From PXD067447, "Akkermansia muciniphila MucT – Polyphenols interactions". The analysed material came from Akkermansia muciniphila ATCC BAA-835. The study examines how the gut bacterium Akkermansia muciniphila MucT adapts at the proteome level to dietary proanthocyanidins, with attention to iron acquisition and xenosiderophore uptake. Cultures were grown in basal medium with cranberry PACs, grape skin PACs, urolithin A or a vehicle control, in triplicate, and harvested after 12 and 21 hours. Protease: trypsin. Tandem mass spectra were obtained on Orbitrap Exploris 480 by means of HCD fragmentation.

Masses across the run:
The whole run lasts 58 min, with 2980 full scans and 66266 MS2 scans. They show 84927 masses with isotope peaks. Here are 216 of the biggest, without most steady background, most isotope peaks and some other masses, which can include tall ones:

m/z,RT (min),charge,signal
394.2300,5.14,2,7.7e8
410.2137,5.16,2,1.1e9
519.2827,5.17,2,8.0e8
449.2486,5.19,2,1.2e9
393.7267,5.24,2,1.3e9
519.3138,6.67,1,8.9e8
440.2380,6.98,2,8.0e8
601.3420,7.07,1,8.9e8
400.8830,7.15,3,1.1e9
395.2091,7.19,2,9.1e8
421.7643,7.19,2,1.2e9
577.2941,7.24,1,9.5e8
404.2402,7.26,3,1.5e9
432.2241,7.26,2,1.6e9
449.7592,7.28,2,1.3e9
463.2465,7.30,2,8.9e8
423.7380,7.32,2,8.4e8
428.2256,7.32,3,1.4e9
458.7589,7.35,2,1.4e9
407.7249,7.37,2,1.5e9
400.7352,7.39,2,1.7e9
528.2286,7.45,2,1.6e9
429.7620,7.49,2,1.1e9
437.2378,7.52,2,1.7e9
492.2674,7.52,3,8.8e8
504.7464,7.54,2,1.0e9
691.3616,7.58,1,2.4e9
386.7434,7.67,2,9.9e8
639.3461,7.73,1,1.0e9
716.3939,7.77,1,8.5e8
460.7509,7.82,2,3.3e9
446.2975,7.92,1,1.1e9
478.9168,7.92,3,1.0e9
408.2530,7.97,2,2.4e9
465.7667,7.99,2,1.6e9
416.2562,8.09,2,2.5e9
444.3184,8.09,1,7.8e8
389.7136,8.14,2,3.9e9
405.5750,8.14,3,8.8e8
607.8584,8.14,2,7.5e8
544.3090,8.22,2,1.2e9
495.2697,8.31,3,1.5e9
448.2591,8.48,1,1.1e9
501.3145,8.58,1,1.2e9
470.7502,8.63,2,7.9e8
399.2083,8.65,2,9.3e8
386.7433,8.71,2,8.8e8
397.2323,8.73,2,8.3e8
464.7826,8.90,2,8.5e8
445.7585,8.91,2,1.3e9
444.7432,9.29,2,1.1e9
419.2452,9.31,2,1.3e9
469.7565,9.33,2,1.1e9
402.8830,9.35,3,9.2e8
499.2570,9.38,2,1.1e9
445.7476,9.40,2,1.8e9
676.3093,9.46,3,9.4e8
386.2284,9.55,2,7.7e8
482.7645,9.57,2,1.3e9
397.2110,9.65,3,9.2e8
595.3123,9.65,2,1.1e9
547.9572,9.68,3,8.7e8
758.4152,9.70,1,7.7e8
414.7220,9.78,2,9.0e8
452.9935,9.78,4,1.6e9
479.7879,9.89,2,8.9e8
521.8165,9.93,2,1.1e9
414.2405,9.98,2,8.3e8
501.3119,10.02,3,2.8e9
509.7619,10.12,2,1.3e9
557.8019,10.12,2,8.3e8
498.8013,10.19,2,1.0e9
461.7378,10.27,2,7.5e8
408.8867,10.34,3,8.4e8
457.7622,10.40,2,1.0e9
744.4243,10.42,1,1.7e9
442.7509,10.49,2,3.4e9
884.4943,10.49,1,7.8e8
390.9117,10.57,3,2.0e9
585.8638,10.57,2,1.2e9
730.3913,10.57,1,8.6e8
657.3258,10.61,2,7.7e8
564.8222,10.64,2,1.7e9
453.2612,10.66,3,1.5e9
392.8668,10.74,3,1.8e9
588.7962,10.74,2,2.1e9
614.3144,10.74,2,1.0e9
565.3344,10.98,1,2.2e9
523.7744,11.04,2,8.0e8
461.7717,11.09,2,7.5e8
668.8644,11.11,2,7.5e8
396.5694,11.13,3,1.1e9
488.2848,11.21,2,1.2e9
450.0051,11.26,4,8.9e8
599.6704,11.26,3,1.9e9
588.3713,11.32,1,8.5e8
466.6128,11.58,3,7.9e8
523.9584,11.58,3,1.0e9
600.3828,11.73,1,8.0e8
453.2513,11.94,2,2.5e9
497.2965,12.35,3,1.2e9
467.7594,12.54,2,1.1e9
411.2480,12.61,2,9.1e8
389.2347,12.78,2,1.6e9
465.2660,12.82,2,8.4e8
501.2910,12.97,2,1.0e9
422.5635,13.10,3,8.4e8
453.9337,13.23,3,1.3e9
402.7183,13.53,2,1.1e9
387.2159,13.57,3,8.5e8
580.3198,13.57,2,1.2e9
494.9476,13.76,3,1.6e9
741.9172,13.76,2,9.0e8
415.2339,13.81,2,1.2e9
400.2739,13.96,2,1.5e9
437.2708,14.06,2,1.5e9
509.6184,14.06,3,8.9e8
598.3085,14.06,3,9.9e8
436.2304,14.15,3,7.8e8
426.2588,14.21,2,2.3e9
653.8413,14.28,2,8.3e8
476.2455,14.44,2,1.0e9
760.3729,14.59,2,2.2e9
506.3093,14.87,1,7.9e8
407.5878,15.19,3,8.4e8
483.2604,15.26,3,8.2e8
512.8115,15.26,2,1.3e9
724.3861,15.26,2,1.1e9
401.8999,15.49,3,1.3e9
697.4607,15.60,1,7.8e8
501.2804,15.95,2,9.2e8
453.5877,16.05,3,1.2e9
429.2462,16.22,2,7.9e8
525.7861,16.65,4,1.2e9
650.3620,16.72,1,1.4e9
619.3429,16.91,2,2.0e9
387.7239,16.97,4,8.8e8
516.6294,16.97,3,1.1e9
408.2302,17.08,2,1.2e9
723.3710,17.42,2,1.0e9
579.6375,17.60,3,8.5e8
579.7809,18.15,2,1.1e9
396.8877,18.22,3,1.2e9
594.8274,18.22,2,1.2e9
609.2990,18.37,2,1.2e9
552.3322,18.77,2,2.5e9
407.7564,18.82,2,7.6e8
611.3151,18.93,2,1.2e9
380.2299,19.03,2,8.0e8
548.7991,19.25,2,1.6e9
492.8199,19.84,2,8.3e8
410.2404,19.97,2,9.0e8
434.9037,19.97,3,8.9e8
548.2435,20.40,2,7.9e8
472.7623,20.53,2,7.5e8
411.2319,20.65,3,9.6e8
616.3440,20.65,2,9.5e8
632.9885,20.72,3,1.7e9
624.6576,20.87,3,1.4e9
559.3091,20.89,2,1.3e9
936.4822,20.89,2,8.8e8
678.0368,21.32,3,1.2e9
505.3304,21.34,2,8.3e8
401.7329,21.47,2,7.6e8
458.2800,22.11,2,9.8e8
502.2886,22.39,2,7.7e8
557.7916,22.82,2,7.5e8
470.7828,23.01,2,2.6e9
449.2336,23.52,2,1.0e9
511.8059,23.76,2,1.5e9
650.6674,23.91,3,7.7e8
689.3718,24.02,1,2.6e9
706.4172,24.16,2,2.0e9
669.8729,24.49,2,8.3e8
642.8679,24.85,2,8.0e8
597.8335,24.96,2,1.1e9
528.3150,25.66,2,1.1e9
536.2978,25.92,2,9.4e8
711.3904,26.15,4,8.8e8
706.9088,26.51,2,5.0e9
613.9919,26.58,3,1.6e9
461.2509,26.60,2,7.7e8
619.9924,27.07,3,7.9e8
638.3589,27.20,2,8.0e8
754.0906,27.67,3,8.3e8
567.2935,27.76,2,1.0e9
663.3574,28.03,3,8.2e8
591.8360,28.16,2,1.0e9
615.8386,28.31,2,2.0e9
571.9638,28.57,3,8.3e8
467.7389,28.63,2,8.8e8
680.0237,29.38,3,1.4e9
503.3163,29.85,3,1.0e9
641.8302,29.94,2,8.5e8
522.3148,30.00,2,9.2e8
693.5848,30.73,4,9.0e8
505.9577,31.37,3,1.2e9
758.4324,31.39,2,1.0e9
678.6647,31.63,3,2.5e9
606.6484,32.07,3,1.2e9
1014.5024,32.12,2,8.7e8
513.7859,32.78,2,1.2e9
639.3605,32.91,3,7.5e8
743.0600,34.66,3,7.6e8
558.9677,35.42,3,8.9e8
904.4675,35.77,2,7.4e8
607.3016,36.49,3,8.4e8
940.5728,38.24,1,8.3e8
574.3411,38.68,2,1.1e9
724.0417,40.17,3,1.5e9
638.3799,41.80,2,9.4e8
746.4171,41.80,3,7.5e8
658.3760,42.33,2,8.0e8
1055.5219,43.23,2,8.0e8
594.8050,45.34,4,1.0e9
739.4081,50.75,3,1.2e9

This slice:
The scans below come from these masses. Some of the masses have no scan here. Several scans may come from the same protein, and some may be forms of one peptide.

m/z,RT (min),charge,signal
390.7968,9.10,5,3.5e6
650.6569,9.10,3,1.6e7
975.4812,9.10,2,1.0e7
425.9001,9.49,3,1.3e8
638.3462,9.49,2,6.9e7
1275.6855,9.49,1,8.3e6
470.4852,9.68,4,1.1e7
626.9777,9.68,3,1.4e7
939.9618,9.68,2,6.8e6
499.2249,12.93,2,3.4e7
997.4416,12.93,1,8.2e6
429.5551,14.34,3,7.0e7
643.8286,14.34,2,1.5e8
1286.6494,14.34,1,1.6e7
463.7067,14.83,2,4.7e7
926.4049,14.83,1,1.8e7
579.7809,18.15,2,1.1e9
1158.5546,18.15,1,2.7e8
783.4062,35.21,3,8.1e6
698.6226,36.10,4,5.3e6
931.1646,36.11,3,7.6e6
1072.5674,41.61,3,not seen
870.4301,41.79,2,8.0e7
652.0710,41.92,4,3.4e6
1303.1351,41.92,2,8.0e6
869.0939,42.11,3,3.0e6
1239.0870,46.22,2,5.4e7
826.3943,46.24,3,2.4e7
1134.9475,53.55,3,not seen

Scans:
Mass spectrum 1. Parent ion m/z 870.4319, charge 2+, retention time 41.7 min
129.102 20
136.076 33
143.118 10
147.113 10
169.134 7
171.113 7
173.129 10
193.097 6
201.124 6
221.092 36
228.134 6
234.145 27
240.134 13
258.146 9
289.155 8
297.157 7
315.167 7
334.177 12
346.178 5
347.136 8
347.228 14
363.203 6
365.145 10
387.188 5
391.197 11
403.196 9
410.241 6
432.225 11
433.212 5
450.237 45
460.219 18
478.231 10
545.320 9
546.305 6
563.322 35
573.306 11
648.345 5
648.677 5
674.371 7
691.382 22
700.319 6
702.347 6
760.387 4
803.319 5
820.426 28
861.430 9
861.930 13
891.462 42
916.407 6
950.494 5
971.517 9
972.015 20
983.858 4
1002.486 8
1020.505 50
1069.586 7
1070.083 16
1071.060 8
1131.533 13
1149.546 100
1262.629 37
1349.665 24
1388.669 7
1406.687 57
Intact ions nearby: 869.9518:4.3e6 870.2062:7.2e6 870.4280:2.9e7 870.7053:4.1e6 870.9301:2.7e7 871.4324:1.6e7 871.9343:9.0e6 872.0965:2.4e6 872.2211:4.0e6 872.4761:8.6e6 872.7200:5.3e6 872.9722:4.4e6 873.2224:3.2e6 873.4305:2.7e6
Fragment annotation: 147.113 y1; 234.145 y2; 347.228 y3; 450.237 y4; 563.322 y5; 691.382 y6; 820.426 y7; 891.462 y8; 1020.505 y9; 1149.546 y10; 1262.629 y11; 1349.665 y12; 1406.687 y13; 760.387 y14^2; 221.092 b2; 334.177 b3; 391.197 b4; 478.231 b5; 129.102 y1-18; 432.225 y4-18; 433.212 y4-17; 1002.486 y9-18; 1131.533 y10-18; 1388.669 y13-18; 460.219 b5-18; 573.306 b6-18; 702.347 b7-18; 193.097 a2; 363.203 a4; 861.430 p-18^2; 143.118 int(GI-28); 171.113 int(GI); 173.129 int(SI-28); 201.124 int(SI); 228.134 int(GIG); 240.134 int(IGS-18); 258.146 int(IGS); 315.167 int(GIGS); 387.188 int(GSIE); 136.076 Y immonium; 861.930 p-18^2 13C
Leading candidate: YGIGSIEEAEQLCLSK
Probability correct: 0.99
Protein: GGGtGRT protein (Amuc_1903, B2UNK1)

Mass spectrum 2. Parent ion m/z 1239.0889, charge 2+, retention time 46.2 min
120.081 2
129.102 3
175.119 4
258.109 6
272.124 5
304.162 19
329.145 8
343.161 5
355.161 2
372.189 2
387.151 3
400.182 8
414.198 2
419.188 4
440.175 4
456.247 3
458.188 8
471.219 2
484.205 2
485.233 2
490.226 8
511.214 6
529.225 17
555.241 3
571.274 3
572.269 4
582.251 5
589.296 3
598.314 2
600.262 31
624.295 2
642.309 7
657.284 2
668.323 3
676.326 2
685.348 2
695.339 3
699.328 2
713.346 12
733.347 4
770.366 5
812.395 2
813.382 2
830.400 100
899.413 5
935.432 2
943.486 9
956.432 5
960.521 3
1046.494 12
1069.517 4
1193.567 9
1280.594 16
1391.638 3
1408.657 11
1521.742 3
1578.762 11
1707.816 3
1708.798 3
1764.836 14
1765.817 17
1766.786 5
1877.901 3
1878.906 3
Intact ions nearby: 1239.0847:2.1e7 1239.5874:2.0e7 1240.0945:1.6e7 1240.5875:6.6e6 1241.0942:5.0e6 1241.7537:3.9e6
Fragment annotation: 175.119 y1; 304.162 y2; 419.188 y3; 490.226 y4; 589.296 y5; 676.326 y6; 733.347 y7; 830.400 y8; 943.486 y9; 1046.494 y10; 1193.567 y11; 1280.594 y12; 1408.657 y13; 1521.742 y14; 1578.762 y15; 1707.816 y16; 1764.836 y17; 1877.901 y18; 258.109 b3; 329.145 b4; 400.182 b5; 529.225 b6; 600.262 b7; 713.346 b8; 770.366 b9; 899.413 b10; 956.432 b11; 1069.517 b12; 572.269 y5-17; 812.395 y8-18; 1391.638 y13-17; 511.214 b6-18; 582.251 b7-18; 695.339 b8-18; 372.189 a5; 685.348 a8; 272.124 int(AAE); 343.161 int(AAEA); 387.151 int(DAAE); 120.081 F immonium; 1878.906 y18 13C
Leading candidate: AADAAEAIGEGLQSFCIPGSVADER
Probability correct: 0.99
Protein: GGGtGRT protein (Amuc_1903, B2UNK1)

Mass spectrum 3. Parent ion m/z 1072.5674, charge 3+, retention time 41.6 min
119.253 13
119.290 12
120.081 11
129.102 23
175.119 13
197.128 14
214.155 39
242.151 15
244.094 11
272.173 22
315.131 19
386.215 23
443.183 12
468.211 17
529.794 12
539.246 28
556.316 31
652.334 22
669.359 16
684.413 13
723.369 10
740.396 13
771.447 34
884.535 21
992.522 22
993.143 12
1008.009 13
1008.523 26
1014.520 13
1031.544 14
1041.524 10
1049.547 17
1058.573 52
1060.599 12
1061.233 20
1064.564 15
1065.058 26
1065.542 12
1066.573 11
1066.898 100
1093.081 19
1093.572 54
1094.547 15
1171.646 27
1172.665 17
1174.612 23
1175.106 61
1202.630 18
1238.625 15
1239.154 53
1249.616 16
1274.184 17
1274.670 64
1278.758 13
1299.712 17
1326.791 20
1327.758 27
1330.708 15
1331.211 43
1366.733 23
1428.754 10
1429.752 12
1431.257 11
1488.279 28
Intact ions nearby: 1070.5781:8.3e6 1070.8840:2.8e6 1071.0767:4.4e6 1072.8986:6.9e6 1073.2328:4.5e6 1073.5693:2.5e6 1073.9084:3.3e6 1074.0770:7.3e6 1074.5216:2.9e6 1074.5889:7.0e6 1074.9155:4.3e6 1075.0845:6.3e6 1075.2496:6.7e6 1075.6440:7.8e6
Fragment annotation: 175.119 y1; 272.173 y2; 386.215 y3; 556.316 y5; 684.413 y6; 771.447 y7; 884.535 y8; 1058.573 y9; 529.794 y9^2; 1171.646 y10; 1299.712 y11; 1428.754 y12; 1008.009 y18^2; 1064.564 y19^2; 1093.081 y20^2; 1174.612 y21^2; 1238.625 y22^2; 1274.184 y23^2; 242.151 b2; 669.359 b6; 740.396 b7; 1031.544 b9; 1330.708 b24^2; 468.211 b4-17; 539.246 b5-17; 652.334 b6-17; 723.369 b7-17; 1014.520 b9-17; 214.155 a2; 1066.573 p-18^3; 1066.898 p-17^3; 244.094 int(NE); 315.131 int(NEA); 1065.058 y19^2 13C; 1175.106 y21^2 13C; 1331.211 b24^2 13C; 1429.752 y12 13C
Leading candidate: QINEALAKYGIGSIEEAEQLC[+71.0371]LSKGINPR
Probability correct: 0.90
Protein: GGGtGRT protein (Amuc_1903, B2UNK1)

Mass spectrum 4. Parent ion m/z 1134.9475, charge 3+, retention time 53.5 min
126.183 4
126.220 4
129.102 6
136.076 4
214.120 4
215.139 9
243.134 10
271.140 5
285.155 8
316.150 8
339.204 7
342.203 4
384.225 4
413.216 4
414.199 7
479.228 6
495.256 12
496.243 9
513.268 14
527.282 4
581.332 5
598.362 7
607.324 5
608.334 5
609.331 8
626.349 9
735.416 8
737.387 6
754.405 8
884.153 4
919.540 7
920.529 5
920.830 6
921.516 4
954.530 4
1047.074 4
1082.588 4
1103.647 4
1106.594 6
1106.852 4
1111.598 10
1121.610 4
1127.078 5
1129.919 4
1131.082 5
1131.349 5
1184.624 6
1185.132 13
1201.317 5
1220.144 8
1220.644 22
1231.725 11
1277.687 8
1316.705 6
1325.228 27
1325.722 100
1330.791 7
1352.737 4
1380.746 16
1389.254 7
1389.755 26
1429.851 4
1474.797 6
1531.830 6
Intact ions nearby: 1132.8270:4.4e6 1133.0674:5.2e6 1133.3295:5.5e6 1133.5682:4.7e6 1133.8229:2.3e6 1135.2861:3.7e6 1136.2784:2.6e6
Fragment annotation: 479.228 y4; 607.324 y5; 735.416 y6; 919.540 y8; 1103.647 y10; 1231.725 y12; 1330.791 y13; 1429.851 y14; 1184.624 y22^2; 1220.144 y23^2; 1325.228 y25^2; 1389.254 y26^2; 243.134 b2; 342.203 b3; 513.268 b5; 626.349 b6; 754.405 b7; 129.102 y1-18; 1316.705 y25-17^2; 1380.746 y26-17^2; 495.256 b5-18; 496.243 b5-17; 608.334 b6-18; 609.331 b6-17; 737.387 b7-17; 1389.755 b27-18^2; 215.139 a2; 214.120 int(VN); 271.140 int(VNG); 285.155 int(NGI); 339.204 int(IQP); 384.225 int(IVNG); 413.216 int(NGIQ); 136.076 Y immonium; 1185.132 y22^2 13C; 1220.644 y23^2 13C
Leading candidate: EIVNGIQPIAFENAGWAYVVGAAIAIKKGC[+71.0371]TK
Probability correct: 0.40
Protein: GGGtGRT protein (Amuc_1903, B2UNK1), if the peptide is right

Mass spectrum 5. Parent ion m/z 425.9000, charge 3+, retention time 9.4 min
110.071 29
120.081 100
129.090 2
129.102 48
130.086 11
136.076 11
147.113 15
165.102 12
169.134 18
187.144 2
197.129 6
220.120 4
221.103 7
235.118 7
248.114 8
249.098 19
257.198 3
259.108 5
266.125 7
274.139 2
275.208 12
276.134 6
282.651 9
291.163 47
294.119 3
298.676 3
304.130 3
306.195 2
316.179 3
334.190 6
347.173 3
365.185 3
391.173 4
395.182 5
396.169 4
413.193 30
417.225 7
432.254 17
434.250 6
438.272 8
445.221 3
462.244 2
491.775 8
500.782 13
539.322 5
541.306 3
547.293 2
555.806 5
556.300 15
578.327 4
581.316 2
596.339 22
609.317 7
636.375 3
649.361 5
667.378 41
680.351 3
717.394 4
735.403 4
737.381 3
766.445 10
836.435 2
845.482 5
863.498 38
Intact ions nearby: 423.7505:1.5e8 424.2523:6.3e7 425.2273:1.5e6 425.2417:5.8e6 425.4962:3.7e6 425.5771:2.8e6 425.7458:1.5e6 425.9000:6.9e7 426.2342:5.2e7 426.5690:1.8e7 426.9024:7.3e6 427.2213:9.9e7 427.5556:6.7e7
Fragment annotation: 147.113 y1; 275.208 y2; 438.272 y3; 539.322 y4; 596.339 y5; 298.676 y5^2; 667.378 y6; 334.190 y6^2; 766.445 y7; 863.498 y8; 432.254 y8^2; 500.782 y9^2; 276.134 b2; 413.193 b3; 609.317 b5; 680.351 b6; 129.102 y1-18; 130.086 y1-17; 257.198 y2-18; 578.327 y5-18; 649.361 y6-18; 845.482 y8-18; 491.775 y9-18^2; 555.806 y10-18^2; 556.300 y10-17^2; 259.108 b2-17; 395.182 b3-18; 396.169 b3-17; 581.316 a5; 169.134 int(PV-28); 197.129 int(PV); 235.118 int(HP); 266.125 int(QH); 462.244 int(QHPV); 110.071 H immonium; 120.081 F immonium; 136.076 Y immonium
Leading candidate: FQHPVAGTYKK
Probability correct: 0.99
Protein: GGGtGRT protein (Amuc_1903, B2UNK1)

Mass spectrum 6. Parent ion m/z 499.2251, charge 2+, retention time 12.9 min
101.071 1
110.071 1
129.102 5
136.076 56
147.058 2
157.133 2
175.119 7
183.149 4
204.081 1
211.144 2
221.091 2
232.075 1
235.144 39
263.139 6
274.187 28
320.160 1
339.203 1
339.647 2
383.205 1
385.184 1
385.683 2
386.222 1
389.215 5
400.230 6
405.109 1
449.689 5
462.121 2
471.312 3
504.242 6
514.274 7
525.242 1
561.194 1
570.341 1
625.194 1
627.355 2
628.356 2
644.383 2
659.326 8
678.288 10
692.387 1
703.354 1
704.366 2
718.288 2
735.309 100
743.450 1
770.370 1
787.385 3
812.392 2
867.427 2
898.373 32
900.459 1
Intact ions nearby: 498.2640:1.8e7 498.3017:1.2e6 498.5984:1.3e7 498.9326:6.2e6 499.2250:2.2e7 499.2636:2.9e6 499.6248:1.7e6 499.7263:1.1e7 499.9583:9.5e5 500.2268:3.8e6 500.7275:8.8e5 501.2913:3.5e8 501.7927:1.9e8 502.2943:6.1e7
Fragment annotation: 175.119 y1; 274.187 y2; 389.215 y3; 504.242 y4; 678.288 y5; 339.647 y5^2; 735.309 y6; 898.373 y7; 449.689 y7^2; 263.139 b2; 320.160 b3; 718.288 y6-17; 235.144 a2; 204.081 int(GC[+71.0371]-28); 221.091 int(YG); 232.075 int(GC[+71.0371]); 405.109 int(C[+71.0371]DD); 136.076 Y immonium
Leading candidate: VYGC[+71.0371]DDVR
Probability correct: 0.90
Protein: GGGtGRT protein (Amuc_1903, B2UNK1)

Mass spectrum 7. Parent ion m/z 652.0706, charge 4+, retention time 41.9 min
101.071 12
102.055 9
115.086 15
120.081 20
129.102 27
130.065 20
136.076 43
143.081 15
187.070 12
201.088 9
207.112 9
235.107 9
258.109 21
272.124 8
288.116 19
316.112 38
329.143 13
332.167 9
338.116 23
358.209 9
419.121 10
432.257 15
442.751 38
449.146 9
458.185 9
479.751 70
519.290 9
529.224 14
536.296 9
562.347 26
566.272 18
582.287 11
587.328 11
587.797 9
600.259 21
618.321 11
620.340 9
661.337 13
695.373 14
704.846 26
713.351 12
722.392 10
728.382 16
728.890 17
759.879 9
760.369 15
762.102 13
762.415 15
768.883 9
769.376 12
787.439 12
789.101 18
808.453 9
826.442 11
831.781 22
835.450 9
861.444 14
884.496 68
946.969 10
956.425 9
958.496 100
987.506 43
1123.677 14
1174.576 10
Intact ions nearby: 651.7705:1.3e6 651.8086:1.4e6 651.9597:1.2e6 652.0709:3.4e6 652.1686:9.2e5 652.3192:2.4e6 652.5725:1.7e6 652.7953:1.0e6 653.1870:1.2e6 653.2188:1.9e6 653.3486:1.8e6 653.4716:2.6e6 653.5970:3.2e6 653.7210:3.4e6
Relative to scan 2, this peptide measures about 128.09 Da heavier. Shared peaks include scan 2's b3, b4, b6, b7, b8 and b11. Shifted by that mass: scan 2's y2 to 432.257 (y3 here), y4 to 618.321 (y5 here), y7 to 861.444 (y8 here), y8 to 958.496 (y9 here), y10 to 1174.576 (y11 here).
Fragment annotation: 432.257 y3; 618.321 y5; 861.444 y8; 958.496 y9; 479.751 y9^2; 536.296 y10^2; 1174.576 y11; 587.797 y11^2; 661.337 y12^2; 704.846 y13^2; 768.883 y14^2; 946.969 y18^2; 143.081 b2; 258.109 b3; 329.143 b4; 529.224 b6; 600.259 b7; 713.351 b8; 956.425 b11; 129.102 y1-18; 759.879 y14-18^2; 760.369 y14-17^2; 115.086 a2; 272.124 int(AAE); 316.112 int(ADE); 338.116 int(SFC); 101.071 Q immonium; 102.055 E immonium; 120.081 F immonium
Leading candidate: AADAAEAIGEGLQSFCIPGSVADERK
Probability correct: 0.99
Protein: GGGtGRT protein (Amuc_1903, B2UNK1)

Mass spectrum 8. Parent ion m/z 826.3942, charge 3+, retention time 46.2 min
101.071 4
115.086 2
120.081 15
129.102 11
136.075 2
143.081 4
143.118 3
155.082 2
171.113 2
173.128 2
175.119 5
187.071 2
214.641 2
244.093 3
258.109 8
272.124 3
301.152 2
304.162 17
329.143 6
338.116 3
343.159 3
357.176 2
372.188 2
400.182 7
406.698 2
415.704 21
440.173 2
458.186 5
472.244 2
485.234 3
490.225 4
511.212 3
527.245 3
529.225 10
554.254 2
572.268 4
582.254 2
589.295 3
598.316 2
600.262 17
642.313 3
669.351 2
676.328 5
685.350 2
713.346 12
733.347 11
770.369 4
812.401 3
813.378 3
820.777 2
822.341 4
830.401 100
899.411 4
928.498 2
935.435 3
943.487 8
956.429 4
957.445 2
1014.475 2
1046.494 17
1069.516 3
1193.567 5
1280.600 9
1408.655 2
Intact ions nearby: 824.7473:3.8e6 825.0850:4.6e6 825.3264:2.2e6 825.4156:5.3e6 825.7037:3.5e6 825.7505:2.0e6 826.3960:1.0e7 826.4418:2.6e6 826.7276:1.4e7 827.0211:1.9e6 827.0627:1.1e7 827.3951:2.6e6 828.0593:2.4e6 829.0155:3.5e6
The same neutral mass as scan 2, at another charge and at about the same time. Shared peaks include that scan's y6, y7, y8, y9, y10, y11, y12 and y13.
Fragment annotation: 175.119 y1; 304.162 y2; 490.225 y4; 589.295 y5; 676.328 y6; 733.347 y7; 830.401 y8; 415.704 y8^2; 943.487 y9; 472.244 y9^2; 1046.494 y10; 1193.567 y11; 1280.600 y12; 1408.655 y13; 143.081 b2; 258.109 b3; 329.143 b4; 400.182 b5; 529.225 b6; 600.262 b7; 713.346 b8; 770.369 b9; 899.411 b10; 956.429 b11; 1069.516 b12; 572.268 y5-17; 813.378 y8-17; 406.698 y8-18^2; 511.212 b6-18; 582.254 b7-18; 115.086 a2; 301.152 a4; 372.188 a5; 685.350 a8; 143.118 int(IG-28); 155.082 int(PG); 171.113 int(IG); 187.071 int(AD); 244.093 int(GEG); 272.124 int(AAE); 338.116 int(SFC); 343.159 int(AAEA); 357.176 int(IGEG); 527.245 int(PGSVAD); 101.071 Q immonium; 120.081 F immonium
Leading candidate: AADAAEAIGEGLQSFCIPGSVADER
Probability correct: 0.99
Protein: GGGtGRT protein (Amuc_1903, B2UNK1)

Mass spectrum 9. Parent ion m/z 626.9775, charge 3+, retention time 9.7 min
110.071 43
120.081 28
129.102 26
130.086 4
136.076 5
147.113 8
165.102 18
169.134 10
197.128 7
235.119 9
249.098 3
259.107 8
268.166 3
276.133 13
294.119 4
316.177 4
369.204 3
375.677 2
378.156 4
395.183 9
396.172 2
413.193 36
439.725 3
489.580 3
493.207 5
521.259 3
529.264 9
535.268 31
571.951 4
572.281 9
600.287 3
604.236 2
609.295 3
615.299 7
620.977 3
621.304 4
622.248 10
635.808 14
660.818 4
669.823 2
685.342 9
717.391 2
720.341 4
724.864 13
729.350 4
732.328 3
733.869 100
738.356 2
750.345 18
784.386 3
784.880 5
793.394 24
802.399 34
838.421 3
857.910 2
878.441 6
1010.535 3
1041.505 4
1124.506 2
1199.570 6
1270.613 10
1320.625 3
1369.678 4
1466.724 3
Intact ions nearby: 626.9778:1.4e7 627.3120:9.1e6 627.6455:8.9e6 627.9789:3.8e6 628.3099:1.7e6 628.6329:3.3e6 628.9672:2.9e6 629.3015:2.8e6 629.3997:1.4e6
Relative to scan 5, the neutral mass is about 603.23 Da heavier. Recurring here: that scan's b2, b3 and y1. Shifted by that mass, divided by the ion's charge: scan 5's y2 to 878.441 (y7 here), y3 to 1041.505 (y8 here), y5 to 1199.570 (y10 here), y5^2 to 600.287 (y10^2 here), y6 to 1270.613 (y11 here).
Fragment annotation: 147.113 y1; 493.207 y4; 622.248 y5; 750.345 y6; 375.677 y6^2; 878.441 y7; 439.725 y7^2; 1041.505 y8; 521.259 y8^2; 1199.570 y10; 600.287 y10^2; 1270.613 y11; 635.808 y11^2; 1369.678 y12; 685.342 y12^2; 1466.724 y13; 733.869 y13^2; 489.580 y13^3; 535.268 y14^3; 276.133 b2; 413.193 b3; 838.421 b8; 129.102 y1-18; 130.086 y1-17; 604.236 y5-18; 732.328 y6-18; 724.864 y13-18^2; 259.107 b2-17; 395.183 b3-18; 396.172 b3-17; 720.341 b7-17; 857.910 b15-18^2; 620.977 p-18^3; 621.304 p-17^3; 169.134 int(PV-28); 197.128 int(PV); 235.119 int(HP); 268.166 int(PVA); 110.071 H immonium; 120.081 F immonium; 136.076 Y immonium
Leading candidate: FQHPVAGTYKKECNEK
Probability correct: 0.99
Protein: GGGtGRT protein (Amuc_1903, B2UNK1)

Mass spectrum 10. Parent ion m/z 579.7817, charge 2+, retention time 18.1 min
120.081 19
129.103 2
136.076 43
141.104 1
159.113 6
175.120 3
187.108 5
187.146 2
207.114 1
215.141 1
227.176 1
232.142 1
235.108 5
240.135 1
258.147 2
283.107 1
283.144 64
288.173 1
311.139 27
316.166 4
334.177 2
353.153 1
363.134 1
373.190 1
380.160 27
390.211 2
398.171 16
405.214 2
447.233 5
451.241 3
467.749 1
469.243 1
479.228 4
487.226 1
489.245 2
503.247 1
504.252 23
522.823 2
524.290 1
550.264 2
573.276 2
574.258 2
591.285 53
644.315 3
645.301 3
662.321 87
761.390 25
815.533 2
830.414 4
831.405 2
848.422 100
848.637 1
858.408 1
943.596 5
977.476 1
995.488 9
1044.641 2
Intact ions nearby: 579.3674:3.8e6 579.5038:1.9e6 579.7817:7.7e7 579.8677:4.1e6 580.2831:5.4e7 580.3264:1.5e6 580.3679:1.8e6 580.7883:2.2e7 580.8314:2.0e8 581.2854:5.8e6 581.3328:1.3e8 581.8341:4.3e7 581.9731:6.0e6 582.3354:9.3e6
Fragment annotation: 175.120 y1; 232.142 y2; 390.211 y4; 447.233 y5; 504.252 y6; 591.285 y7; 662.321 y8; 761.390 y9; 848.422 y10; 995.488 y11; 311.139 b2; 398.171 b3; 487.226 y6-17; 573.276 y7-18; 574.258 y7-17; 644.315 y8-18; 645.301 y8-17; 830.414 y10-18; 977.476 y11-18; 489.245 y11-18^2; 380.160 b3-18; 479.228 b4-18; 550.264 b5-18; 283.144 a2; 159.113 int(SV-28); 187.108 int(SV); 207.114 int(FS-28); 235.108 int(FS); 240.135 int(SVA-18); 258.147 int(SVA); 316.166 int(FSV-18); 334.177 int(FSV); 405.214 int(FSVA); 120.081 F immonium; 136.076 Y immonium
Leading candidate: YFSVASGGGTGR
Probability correct: 0.99
Protein: GGGtGRT protein (Amuc_1903, B2UNK1)

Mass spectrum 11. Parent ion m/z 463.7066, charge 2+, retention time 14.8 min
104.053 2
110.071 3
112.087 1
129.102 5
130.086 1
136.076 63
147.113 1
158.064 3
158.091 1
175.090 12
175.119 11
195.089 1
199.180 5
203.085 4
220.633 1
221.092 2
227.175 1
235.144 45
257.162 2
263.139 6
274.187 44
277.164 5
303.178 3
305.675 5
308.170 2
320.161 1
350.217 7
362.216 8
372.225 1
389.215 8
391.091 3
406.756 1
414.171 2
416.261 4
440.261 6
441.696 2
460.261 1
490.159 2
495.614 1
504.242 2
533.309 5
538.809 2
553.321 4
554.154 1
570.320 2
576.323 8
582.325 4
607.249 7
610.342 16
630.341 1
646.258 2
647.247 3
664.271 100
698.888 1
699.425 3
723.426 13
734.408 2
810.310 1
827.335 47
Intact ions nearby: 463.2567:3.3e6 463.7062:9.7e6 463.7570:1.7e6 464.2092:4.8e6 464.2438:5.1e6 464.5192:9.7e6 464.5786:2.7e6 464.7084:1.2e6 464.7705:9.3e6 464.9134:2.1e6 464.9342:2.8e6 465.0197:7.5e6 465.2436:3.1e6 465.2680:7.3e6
Compared with scan 6, the neutral mass is about 71.04 Da lighter. Recurring here: scan 6's b2, b3, y1, y2, y3 and y4. Shifted by that mass, divided by the ion's charge: scan 6's y5 to 607.249, y6 to 664.271, y7 to 827.335, y7^2 to 414.171.
Fragment annotation: 175.119 y1; 274.187 y2; 389.215 y3; 504.242 y4; 607.249 y5; 664.271 y6; 827.335 y7; 414.171 y7^2; 263.139 b2; 320.161 b3; 158.091 y1-17; 257.162 y2-17; 646.258 y6-18; 647.247 y6-17; 810.310 y7-17; 235.144 a2; 221.092 int(YG); 391.091 int(GCDD); 112.087 R-17 immonium; 136.076 Y immonium
Leading candidate: VYGCDDVR
Probability correct: 0.99
Protein: GGGtGRT protein (Amuc_1903, B2UNK1)

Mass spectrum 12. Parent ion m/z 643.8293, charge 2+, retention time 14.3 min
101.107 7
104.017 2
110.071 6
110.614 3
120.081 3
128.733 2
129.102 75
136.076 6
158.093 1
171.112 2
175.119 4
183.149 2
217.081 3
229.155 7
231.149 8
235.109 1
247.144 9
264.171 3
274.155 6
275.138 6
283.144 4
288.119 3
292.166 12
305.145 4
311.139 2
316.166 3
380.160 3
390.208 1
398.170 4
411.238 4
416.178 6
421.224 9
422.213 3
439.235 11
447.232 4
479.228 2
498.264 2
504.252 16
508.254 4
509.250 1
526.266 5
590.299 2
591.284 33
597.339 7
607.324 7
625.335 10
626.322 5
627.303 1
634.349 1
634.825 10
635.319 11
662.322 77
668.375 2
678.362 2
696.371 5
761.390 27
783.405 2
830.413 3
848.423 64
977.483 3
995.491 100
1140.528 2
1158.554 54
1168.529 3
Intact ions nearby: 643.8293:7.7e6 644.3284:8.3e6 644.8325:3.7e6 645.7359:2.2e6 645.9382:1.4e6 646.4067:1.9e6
Against scan 10, this peptide measures about 128.10 Da heavier. Recurring here: scan 10's y4, y5, y6, y7, y8, y9, y10 and y11. Shifted by that mass: that scan's b2 to 439.235 (b3 here), b3 to 526.266 (b4 here).
Fragment annotation: 175.119 y1; 390.208 y4; 447.232 y5; 504.252 y6; 591.284 y7; 662.322 y8; 761.390 y9; 848.423 y10; 995.491 y11; 1158.554 y12; 292.166 b2; 439.235 b3; 526.266 b4; 625.335 b5; 696.371 b6; 783.405 b7; 158.093 y1-17; 830.413 y10-18; 977.483 y11-18; 274.155 b2-18; 275.138 b2-17; 421.224 b3-18; 508.254 b4-18; 607.324 b5-18; 678.362 b6-18; 101.107 a1; 264.171 a2; 411.238 a3; 597.339 a5; 668.375 a6; 634.825 p-18^2; 635.319 p-17^2; 171.112 int(VA); 235.109 int(FS); 283.144 int(YF-28); 311.139 int(YF); 380.160 int(YFS-18); 398.170 int(YFS); 120.081 F immonium; 136.076 Y immonium
Leading candidate: KYFSVASGGGTGR
Probability correct: 0.99
Protein: GGGtGRT protein (Amuc_1903, B2UNK1)

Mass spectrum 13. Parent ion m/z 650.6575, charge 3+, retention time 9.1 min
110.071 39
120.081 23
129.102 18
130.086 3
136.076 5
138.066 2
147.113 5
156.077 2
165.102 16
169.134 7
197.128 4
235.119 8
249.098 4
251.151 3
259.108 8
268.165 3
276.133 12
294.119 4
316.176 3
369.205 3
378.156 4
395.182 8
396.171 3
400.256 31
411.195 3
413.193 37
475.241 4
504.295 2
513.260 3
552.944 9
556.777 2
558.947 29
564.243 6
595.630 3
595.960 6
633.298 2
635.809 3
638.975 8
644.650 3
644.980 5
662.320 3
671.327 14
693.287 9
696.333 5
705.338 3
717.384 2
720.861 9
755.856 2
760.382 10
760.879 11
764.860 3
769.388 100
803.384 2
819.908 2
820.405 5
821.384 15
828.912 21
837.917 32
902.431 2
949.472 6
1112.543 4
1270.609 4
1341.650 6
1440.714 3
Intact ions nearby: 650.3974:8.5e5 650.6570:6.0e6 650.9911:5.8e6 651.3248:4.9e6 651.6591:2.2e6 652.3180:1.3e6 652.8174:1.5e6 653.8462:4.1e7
Relative to scan 9, this peptide measures about 71.04 Da heavier. Recurring here: that scan's b2, b3 and y1. Shifted by that mass, divided by the ion's charge: that scan's y4 to 564.243, y5 to 693.287, y6 to 821.384, y6^2 to 411.195, y7 to 949.472.
Fragment annotation: 147.113 y1; 564.243 y4; 693.287 y5; 821.384 y6; 411.195 y6^2; 949.472 y7; 475.241 y7^2; 1112.543 y8; 556.777 y8^2; 1270.609 y10; 635.809 y10^2; 1341.650 y11; 671.327 y11^2; 1440.714 y12; 720.861 y12^2; 769.388 y13^2; 513.260 y13^3; 558.947 y14^3; 276.133 b2; 413.193 b3; 902.431 b15^2; 129.102 y1-18; 130.086 y1-17; 662.320 y11-18^2; 760.382 y13-18^2; 760.879 y13-17^2; 259.108 b2-17; 395.182 b3-18; 396.171 b3-17; 820.405 b8-18; 644.650 p-18^3; 644.980 p-17^3; 169.134 int(PV-28); 197.128 int(PV); 235.119 int(HP); 268.165 int(PVA); 110.071 H immonium; 120.081 F immonium; 136.076 Y immonium
Leading candidate: FQHPVAGTYKKEC[+71.0371]NEK
Probability correct: 0.70
Protein: GGGtGRT protein (Amuc_1903, B2UNK1), if the peptide is right

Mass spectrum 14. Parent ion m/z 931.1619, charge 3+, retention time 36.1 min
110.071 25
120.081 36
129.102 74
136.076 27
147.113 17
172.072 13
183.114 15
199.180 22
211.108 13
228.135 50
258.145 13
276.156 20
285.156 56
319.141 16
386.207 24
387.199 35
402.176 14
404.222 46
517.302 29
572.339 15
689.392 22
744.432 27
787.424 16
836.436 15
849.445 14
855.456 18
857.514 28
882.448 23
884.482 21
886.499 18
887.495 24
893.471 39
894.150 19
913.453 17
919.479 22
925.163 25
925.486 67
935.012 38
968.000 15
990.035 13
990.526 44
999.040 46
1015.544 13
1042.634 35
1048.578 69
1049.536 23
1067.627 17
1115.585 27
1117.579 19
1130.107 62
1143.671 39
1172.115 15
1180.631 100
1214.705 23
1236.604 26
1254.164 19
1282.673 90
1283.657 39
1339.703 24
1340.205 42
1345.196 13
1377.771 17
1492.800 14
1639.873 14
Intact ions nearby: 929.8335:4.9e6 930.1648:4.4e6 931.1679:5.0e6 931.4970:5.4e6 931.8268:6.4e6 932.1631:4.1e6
Fragment annotation: 147.113 y1; 276.156 y2; 517.302 y4; 744.432 y6; 857.514 y7; 1042.634 y9; 1143.671 y10; 572.339 y10^2; 1214.705 y11; 1377.771 y12; 689.392 y12^2; 1492.800 y13; 1639.873 y14; 884.482 y15^2; 935.012 y16^2; 999.040 y17^2; 1048.578 y18^2; 1130.107 y19^2; 1180.631 y20^2; 1254.164 y21^2; 1282.673 y22^2; 855.456 y22^3; 1339.703 y23^2; 893.471 y23^3; 228.135 b2; 285.156 b3; 968.000 b17^2; 129.102 y1-18; 258.145 y2-18; 386.207 y3-18; 990.035 y17-18^2; 990.526 y17-17^2; 1172.115 y20-17^2; 211.108 b2-17; 925.163 p-18^3; 925.486 p-17^3; 172.072 int(NG); 319.141 int(NGF); 120.081 F immonium; 136.076 Y immonium; 1340.205 y23^2 13C
Leading candidate: INGFTYVQTKFDYATGKLNIIQEK
Probability correct: 0.99
Protein: GGGtGRT protein (Amuc_1903, B2UNK1)

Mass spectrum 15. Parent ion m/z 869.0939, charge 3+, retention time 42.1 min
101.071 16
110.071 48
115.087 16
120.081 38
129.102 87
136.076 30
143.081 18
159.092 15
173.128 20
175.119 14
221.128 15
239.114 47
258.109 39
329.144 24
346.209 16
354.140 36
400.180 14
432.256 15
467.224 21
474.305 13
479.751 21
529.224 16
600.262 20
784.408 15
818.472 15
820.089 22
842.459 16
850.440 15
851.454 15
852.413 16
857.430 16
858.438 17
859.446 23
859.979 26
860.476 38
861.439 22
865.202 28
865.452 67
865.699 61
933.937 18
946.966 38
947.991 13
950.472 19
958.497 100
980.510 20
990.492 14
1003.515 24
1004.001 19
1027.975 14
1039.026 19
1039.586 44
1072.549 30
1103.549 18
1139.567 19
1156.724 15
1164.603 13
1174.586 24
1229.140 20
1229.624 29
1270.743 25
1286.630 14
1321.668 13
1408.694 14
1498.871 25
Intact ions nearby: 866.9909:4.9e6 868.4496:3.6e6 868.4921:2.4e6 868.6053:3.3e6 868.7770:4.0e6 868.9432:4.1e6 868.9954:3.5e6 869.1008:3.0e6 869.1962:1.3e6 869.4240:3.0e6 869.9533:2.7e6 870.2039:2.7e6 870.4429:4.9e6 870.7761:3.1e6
Same neutral mass as scan 7, in a different charge state and at about the same time. Shared peaks include that scan's b6, b7, y3, y8, y9, y9^2, y11 and y18^2.
Fragment annotation: 432.256 y3; 861.439 y8; 958.497 y9; 479.751 y9^2; 1174.586 y11; 1321.668 y12; 1408.694 y13; 946.966 y18^2; 1003.515 y19^2; 1039.026 y20^2; 1103.549 y21^2; 143.081 b2; 258.109 b3; 329.144 b4; 400.180 b5; 529.224 b6; 600.262 b7; 129.102 y1-18; 115.087 a2; 101.071 Q immonium; 120.081 F immonium
Leading candidate: AADAAEAIGEGLQSFCIPGSVADERK
Probability correct: 0.99
Protein: GGGtGRT protein (Amuc_1903, B2UNK1)
Likely co-fragmented peptide: THDINGLVEAIVKAAGK (2+), giving 239.114 b2; 346.209 y4; 354.140 b3; 467.224 b4; 474.305 y5; 850.440 b8

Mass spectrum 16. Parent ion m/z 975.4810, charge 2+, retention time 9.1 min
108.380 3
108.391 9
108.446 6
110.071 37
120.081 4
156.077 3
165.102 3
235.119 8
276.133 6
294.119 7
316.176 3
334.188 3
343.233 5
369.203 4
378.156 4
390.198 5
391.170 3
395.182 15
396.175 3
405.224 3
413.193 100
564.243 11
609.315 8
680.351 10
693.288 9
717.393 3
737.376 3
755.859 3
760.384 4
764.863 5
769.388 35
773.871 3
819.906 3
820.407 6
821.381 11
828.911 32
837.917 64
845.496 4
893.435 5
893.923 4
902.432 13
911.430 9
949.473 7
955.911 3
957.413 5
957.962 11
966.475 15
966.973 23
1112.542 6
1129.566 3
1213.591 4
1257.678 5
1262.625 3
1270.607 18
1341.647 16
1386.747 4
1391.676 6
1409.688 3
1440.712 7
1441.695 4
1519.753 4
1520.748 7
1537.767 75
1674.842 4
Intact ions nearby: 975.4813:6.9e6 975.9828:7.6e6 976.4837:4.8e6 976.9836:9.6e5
Against scan 9, the neutral mass is about 71.04 Da heavier. The peaks in common include that scan's b2 and b3. Moved by the same mass: that scan's y4 to 564.243, y5 to 693.288, y6 to 821.381, y7 to 949.473, y8 to 1112.542.
Fragment annotation: 390.198 y3; 564.243 y4; 693.288 y5; 821.381 y6; 949.473 y7; 1112.542 y8; 1213.591 y9; 1270.607 y10; 1341.647 y11; 1440.712 y12; 1537.767 y13; 769.388 y13^2; 1674.842 y14; 276.133 b2; 413.193 b3; 609.315 b5; 680.351 b6; 737.376 b7; 1129.566 b10; 1257.678 b11; 837.917 b14^2; 902.432 b15^2; 1519.753 y13-18; 1520.748 y13-17; 760.384 y13-18^2; 395.182 b3-18; 820.407 b8-18; 828.911 b14-18^2; 893.923 b15-17^2; 966.475 p-18^2; 966.973 p-17^2; 235.119 int(HP); 334.188 int(HPV); 405.224 int(HPVA); 110.071 H immonium; 120.081 F immonium
Leading candidate: FQHPVAGTYKKEC[+71.0371]NEK
Probability correct: 0.90
Protein: GGGtGRT protein (Amuc_1903, B2UNK1)

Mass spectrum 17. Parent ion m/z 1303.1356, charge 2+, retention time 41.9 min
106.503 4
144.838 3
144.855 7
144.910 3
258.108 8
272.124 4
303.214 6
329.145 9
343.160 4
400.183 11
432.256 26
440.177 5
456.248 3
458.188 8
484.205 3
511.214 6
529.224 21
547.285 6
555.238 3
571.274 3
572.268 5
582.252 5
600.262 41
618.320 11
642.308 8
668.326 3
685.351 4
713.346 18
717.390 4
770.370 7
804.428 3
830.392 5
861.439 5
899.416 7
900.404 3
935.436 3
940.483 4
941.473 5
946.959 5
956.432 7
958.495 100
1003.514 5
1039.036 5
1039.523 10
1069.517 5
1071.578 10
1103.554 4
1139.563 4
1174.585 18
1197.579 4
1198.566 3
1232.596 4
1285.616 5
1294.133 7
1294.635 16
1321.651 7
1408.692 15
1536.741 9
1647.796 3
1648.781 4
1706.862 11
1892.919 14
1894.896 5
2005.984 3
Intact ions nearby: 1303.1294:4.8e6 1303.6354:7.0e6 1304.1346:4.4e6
The same neutral mass as scan 15, in a different charge state and at about the same time. The peaks in common include that scan's y9, y11, y12, y13, y18^2, y19^2, y20^2 and y21^2.
Fragment annotation: 303.214 y2; 432.256 y3; 547.285 y4; 618.320 y5; 717.390 y6; 804.428 y7; 861.439 y8; 958.495 y9; 1071.578 y10; 1174.585 y11; 1321.651 y12; 1408.692 y13; 1536.741 y14; 1706.862 y16; 1892.919 y18; 946.959 y18^2; 2005.984 y19; 1003.514 y19^2; 1039.036 y20^2; 1103.554 y21^2; 258.108 b3; 329.145 b4; 400.183 b5; 529.224 b6; 600.262 b7; 713.346 b8; 770.370 b9; 899.416 b10; 956.432 b11; 1069.517 b12; 1197.579 b13; 940.483 y9-18; 941.473 y9-17; 511.214 b6-18; 582.252 b7-18; 572.268 a7; 685.351 a8; 1294.133 p-18^2; 1294.635 p-17^2; 272.124 int(AAE); 343.160 int(AAEA)
Leading candidate: AADAAEAIGEGLQSFCIPGSVADERK
Probability correct: 0.99
Protein: GGGtGRT protein (Amuc_1903, B2UNK1)

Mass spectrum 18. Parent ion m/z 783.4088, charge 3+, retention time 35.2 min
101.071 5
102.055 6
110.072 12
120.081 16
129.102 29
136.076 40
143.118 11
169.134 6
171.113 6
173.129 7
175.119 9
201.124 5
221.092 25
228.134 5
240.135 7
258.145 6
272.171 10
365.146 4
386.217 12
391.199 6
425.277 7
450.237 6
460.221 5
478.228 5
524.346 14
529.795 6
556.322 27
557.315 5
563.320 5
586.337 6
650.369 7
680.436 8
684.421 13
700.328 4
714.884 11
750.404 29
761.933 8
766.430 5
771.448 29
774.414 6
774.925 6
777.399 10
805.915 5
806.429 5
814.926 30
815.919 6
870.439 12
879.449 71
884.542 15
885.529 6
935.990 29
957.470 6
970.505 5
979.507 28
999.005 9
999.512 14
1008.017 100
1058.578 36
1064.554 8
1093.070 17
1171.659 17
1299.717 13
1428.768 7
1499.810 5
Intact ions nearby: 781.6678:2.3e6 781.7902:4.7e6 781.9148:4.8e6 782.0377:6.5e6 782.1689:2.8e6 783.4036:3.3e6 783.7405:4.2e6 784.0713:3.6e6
Against scan 3, the neutral mass is about 867.48 Da lighter. Shared peaks include that scan's y9, y9^2, y10, y11, y12, y18^2, y19^2 and y20^2.
Fragment annotation: 175.119 y1; 272.171 y2; 386.217 y3; 556.322 y5; 684.421 y6; 771.448 y7; 884.542 y8; 1058.578 y9; 529.795 y9^2; 1171.659 y10; 586.337 y10^2; 1299.717 y11; 650.369 y11^2; 1428.768 y12; 714.884 y12^2; 1499.810 y13; 750.404 y13^2; 814.926 y14^2; 879.449 y15^2; 935.990 y16^2; 979.507 y17^2; 1008.017 y18^2; 1064.554 y19^2; 1093.070 y20^2; 221.092 b2; 391.199 b4; 478.228 b5; 805.915 y14-18^2; 870.439 y15-18^2; 970.505 y17-18^2; 999.005 y18-18^2; 999.512 y18-17^2; 460.221 b5-18; 450.237 a5; 777.399 p-18^3; 143.118 int(GI-28); 171.113 int(GI); 173.129 int(SI-28); 201.124 int(SI); 228.134 int(IN); 240.135 int(IGS-18); 258.145 int(IGS); 101.071 Q immonium; 102.055 E immonium; 136.076 Y immonium
Leading candidate: YGIGSIEEAEQLC[+71.0371]LSKGINPR
Probability correct: 0.90
Protein: GGGtGRT protein (Amuc_1903, B2UNK1)

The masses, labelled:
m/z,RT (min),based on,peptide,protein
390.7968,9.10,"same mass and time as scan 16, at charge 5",FQHPVAGTYKKEC[+71.0371]NEK,GGGtGRT protein (B2UNK1)
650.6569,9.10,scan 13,FQHPVAGTYKKEC[+71.0371]NEK (uncertain),"GGGtGRT protein (B2UNK1), if the peptide is right"
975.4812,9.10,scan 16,FQHPVAGTYKKEC[+71.0371]NEK,GGGtGRT protein (B2UNK1)
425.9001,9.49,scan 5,FQHPVAGTYKK,GGGtGRT protein (B2UNK1)
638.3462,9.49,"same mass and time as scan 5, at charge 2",FQHPVAGTYKK,GGGtGRT protein (B2UNK1)
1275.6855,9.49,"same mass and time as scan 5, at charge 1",FQHPVAGTYKK,GGGtGRT protein (B2UNK1)
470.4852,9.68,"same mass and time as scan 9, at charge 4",FQHPVAGTYKKECNEK,GGGtGRT protein (B2UNK1)
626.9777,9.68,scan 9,FQHPVAGTYKKECNEK,GGGtGRT protein (B2UNK1)
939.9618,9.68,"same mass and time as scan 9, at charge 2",FQHPVAGTYKKECNEK,GGGtGRT protein (B2UNK1)
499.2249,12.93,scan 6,VYGC[+71.0371]DDVR,GGGtGRT protein (B2UNK1)
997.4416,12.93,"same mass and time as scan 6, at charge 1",VYGC[+71.0371]DDVR,GGGtGRT protein (B2UNK1)
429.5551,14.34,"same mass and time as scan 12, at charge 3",KYFSVASGGGTGR,GGGtGRT protein (B2UNK1)
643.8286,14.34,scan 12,KYFSVASGGGTGR,GGGtGRT protein (B2UNK1)
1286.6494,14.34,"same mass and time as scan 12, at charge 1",KYFSVASGGGTGR,GGGtGRT protein (B2UNK1)
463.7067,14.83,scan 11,VYGCDDVR,GGGtGRT protein (B2UNK1)
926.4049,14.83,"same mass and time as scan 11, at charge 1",VYGCDDVR,GGGtGRT protein (B2UNK1)
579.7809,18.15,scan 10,YFSVASGGGTGR,GGGtGRT protein (B2UNK1)
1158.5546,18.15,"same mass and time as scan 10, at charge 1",YFSVASGGGTGR,GGGtGRT protein (B2UNK1)
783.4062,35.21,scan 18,YGIGSIEEAEQLC[+71.0371]LSKGINPR,GGGtGRT protein (B2UNK1)
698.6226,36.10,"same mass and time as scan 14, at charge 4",INGFTYVQTKFDYATGKLNIIQEK,GGGtGRT protein (B2UNK1)
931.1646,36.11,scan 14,INGFTYVQTKFDYATGKLNIIQEK,GGGtGRT protein (B2UNK1)
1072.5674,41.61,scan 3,QINEALAKYGIGSIEEAEQLC[+71.0371]LSKGINPR,GGGtGRT protein (B2UNK1)
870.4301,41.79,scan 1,YGIGSIEEAEQLCLSK,GGGtGRT protein (B2UNK1)
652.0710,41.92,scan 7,AADAAEAIGEGLQSFCIPGSVADERK,GGGtGRT protein (B2UNK1)
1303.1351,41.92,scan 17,AADAAEAIGEGLQSFCIPGSVADERK,GGGtGRT protein (B2UNK1)
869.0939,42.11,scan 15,AADAAEAIGEGLQSFCIPGSVADERK,GGGtGRT protein (B2UNK1)
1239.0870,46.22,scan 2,AADAAEAIGEGLQSFCIPGSVADER,GGGtGRT protein (B2UNK1)
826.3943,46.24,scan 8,AADAAEAIGEGLQSFCIPGSVADER,GGGtGRT protein (B2UNK1)
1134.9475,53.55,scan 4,EIVNGIQPIAFENAGWAYVVGAAIAIKKGC[+71.0371]TK (only a guess),"GGGtGRT protein (B2UNK1), if the peptide is right"

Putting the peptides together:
- Scans 1, 2, 3, 5, 6, 7, 8, 9, 10, 11, 12, 14, 15, 16, 17 and 18: 11 peptides of GGGtGRT protein (Amuc_1903, B2UNK1). These scans cover residues 13-41, 74-99, 167-190, 202-209, 234-249 and 252-264 of its 335 residues. Scans 4 and 13 may belong here too.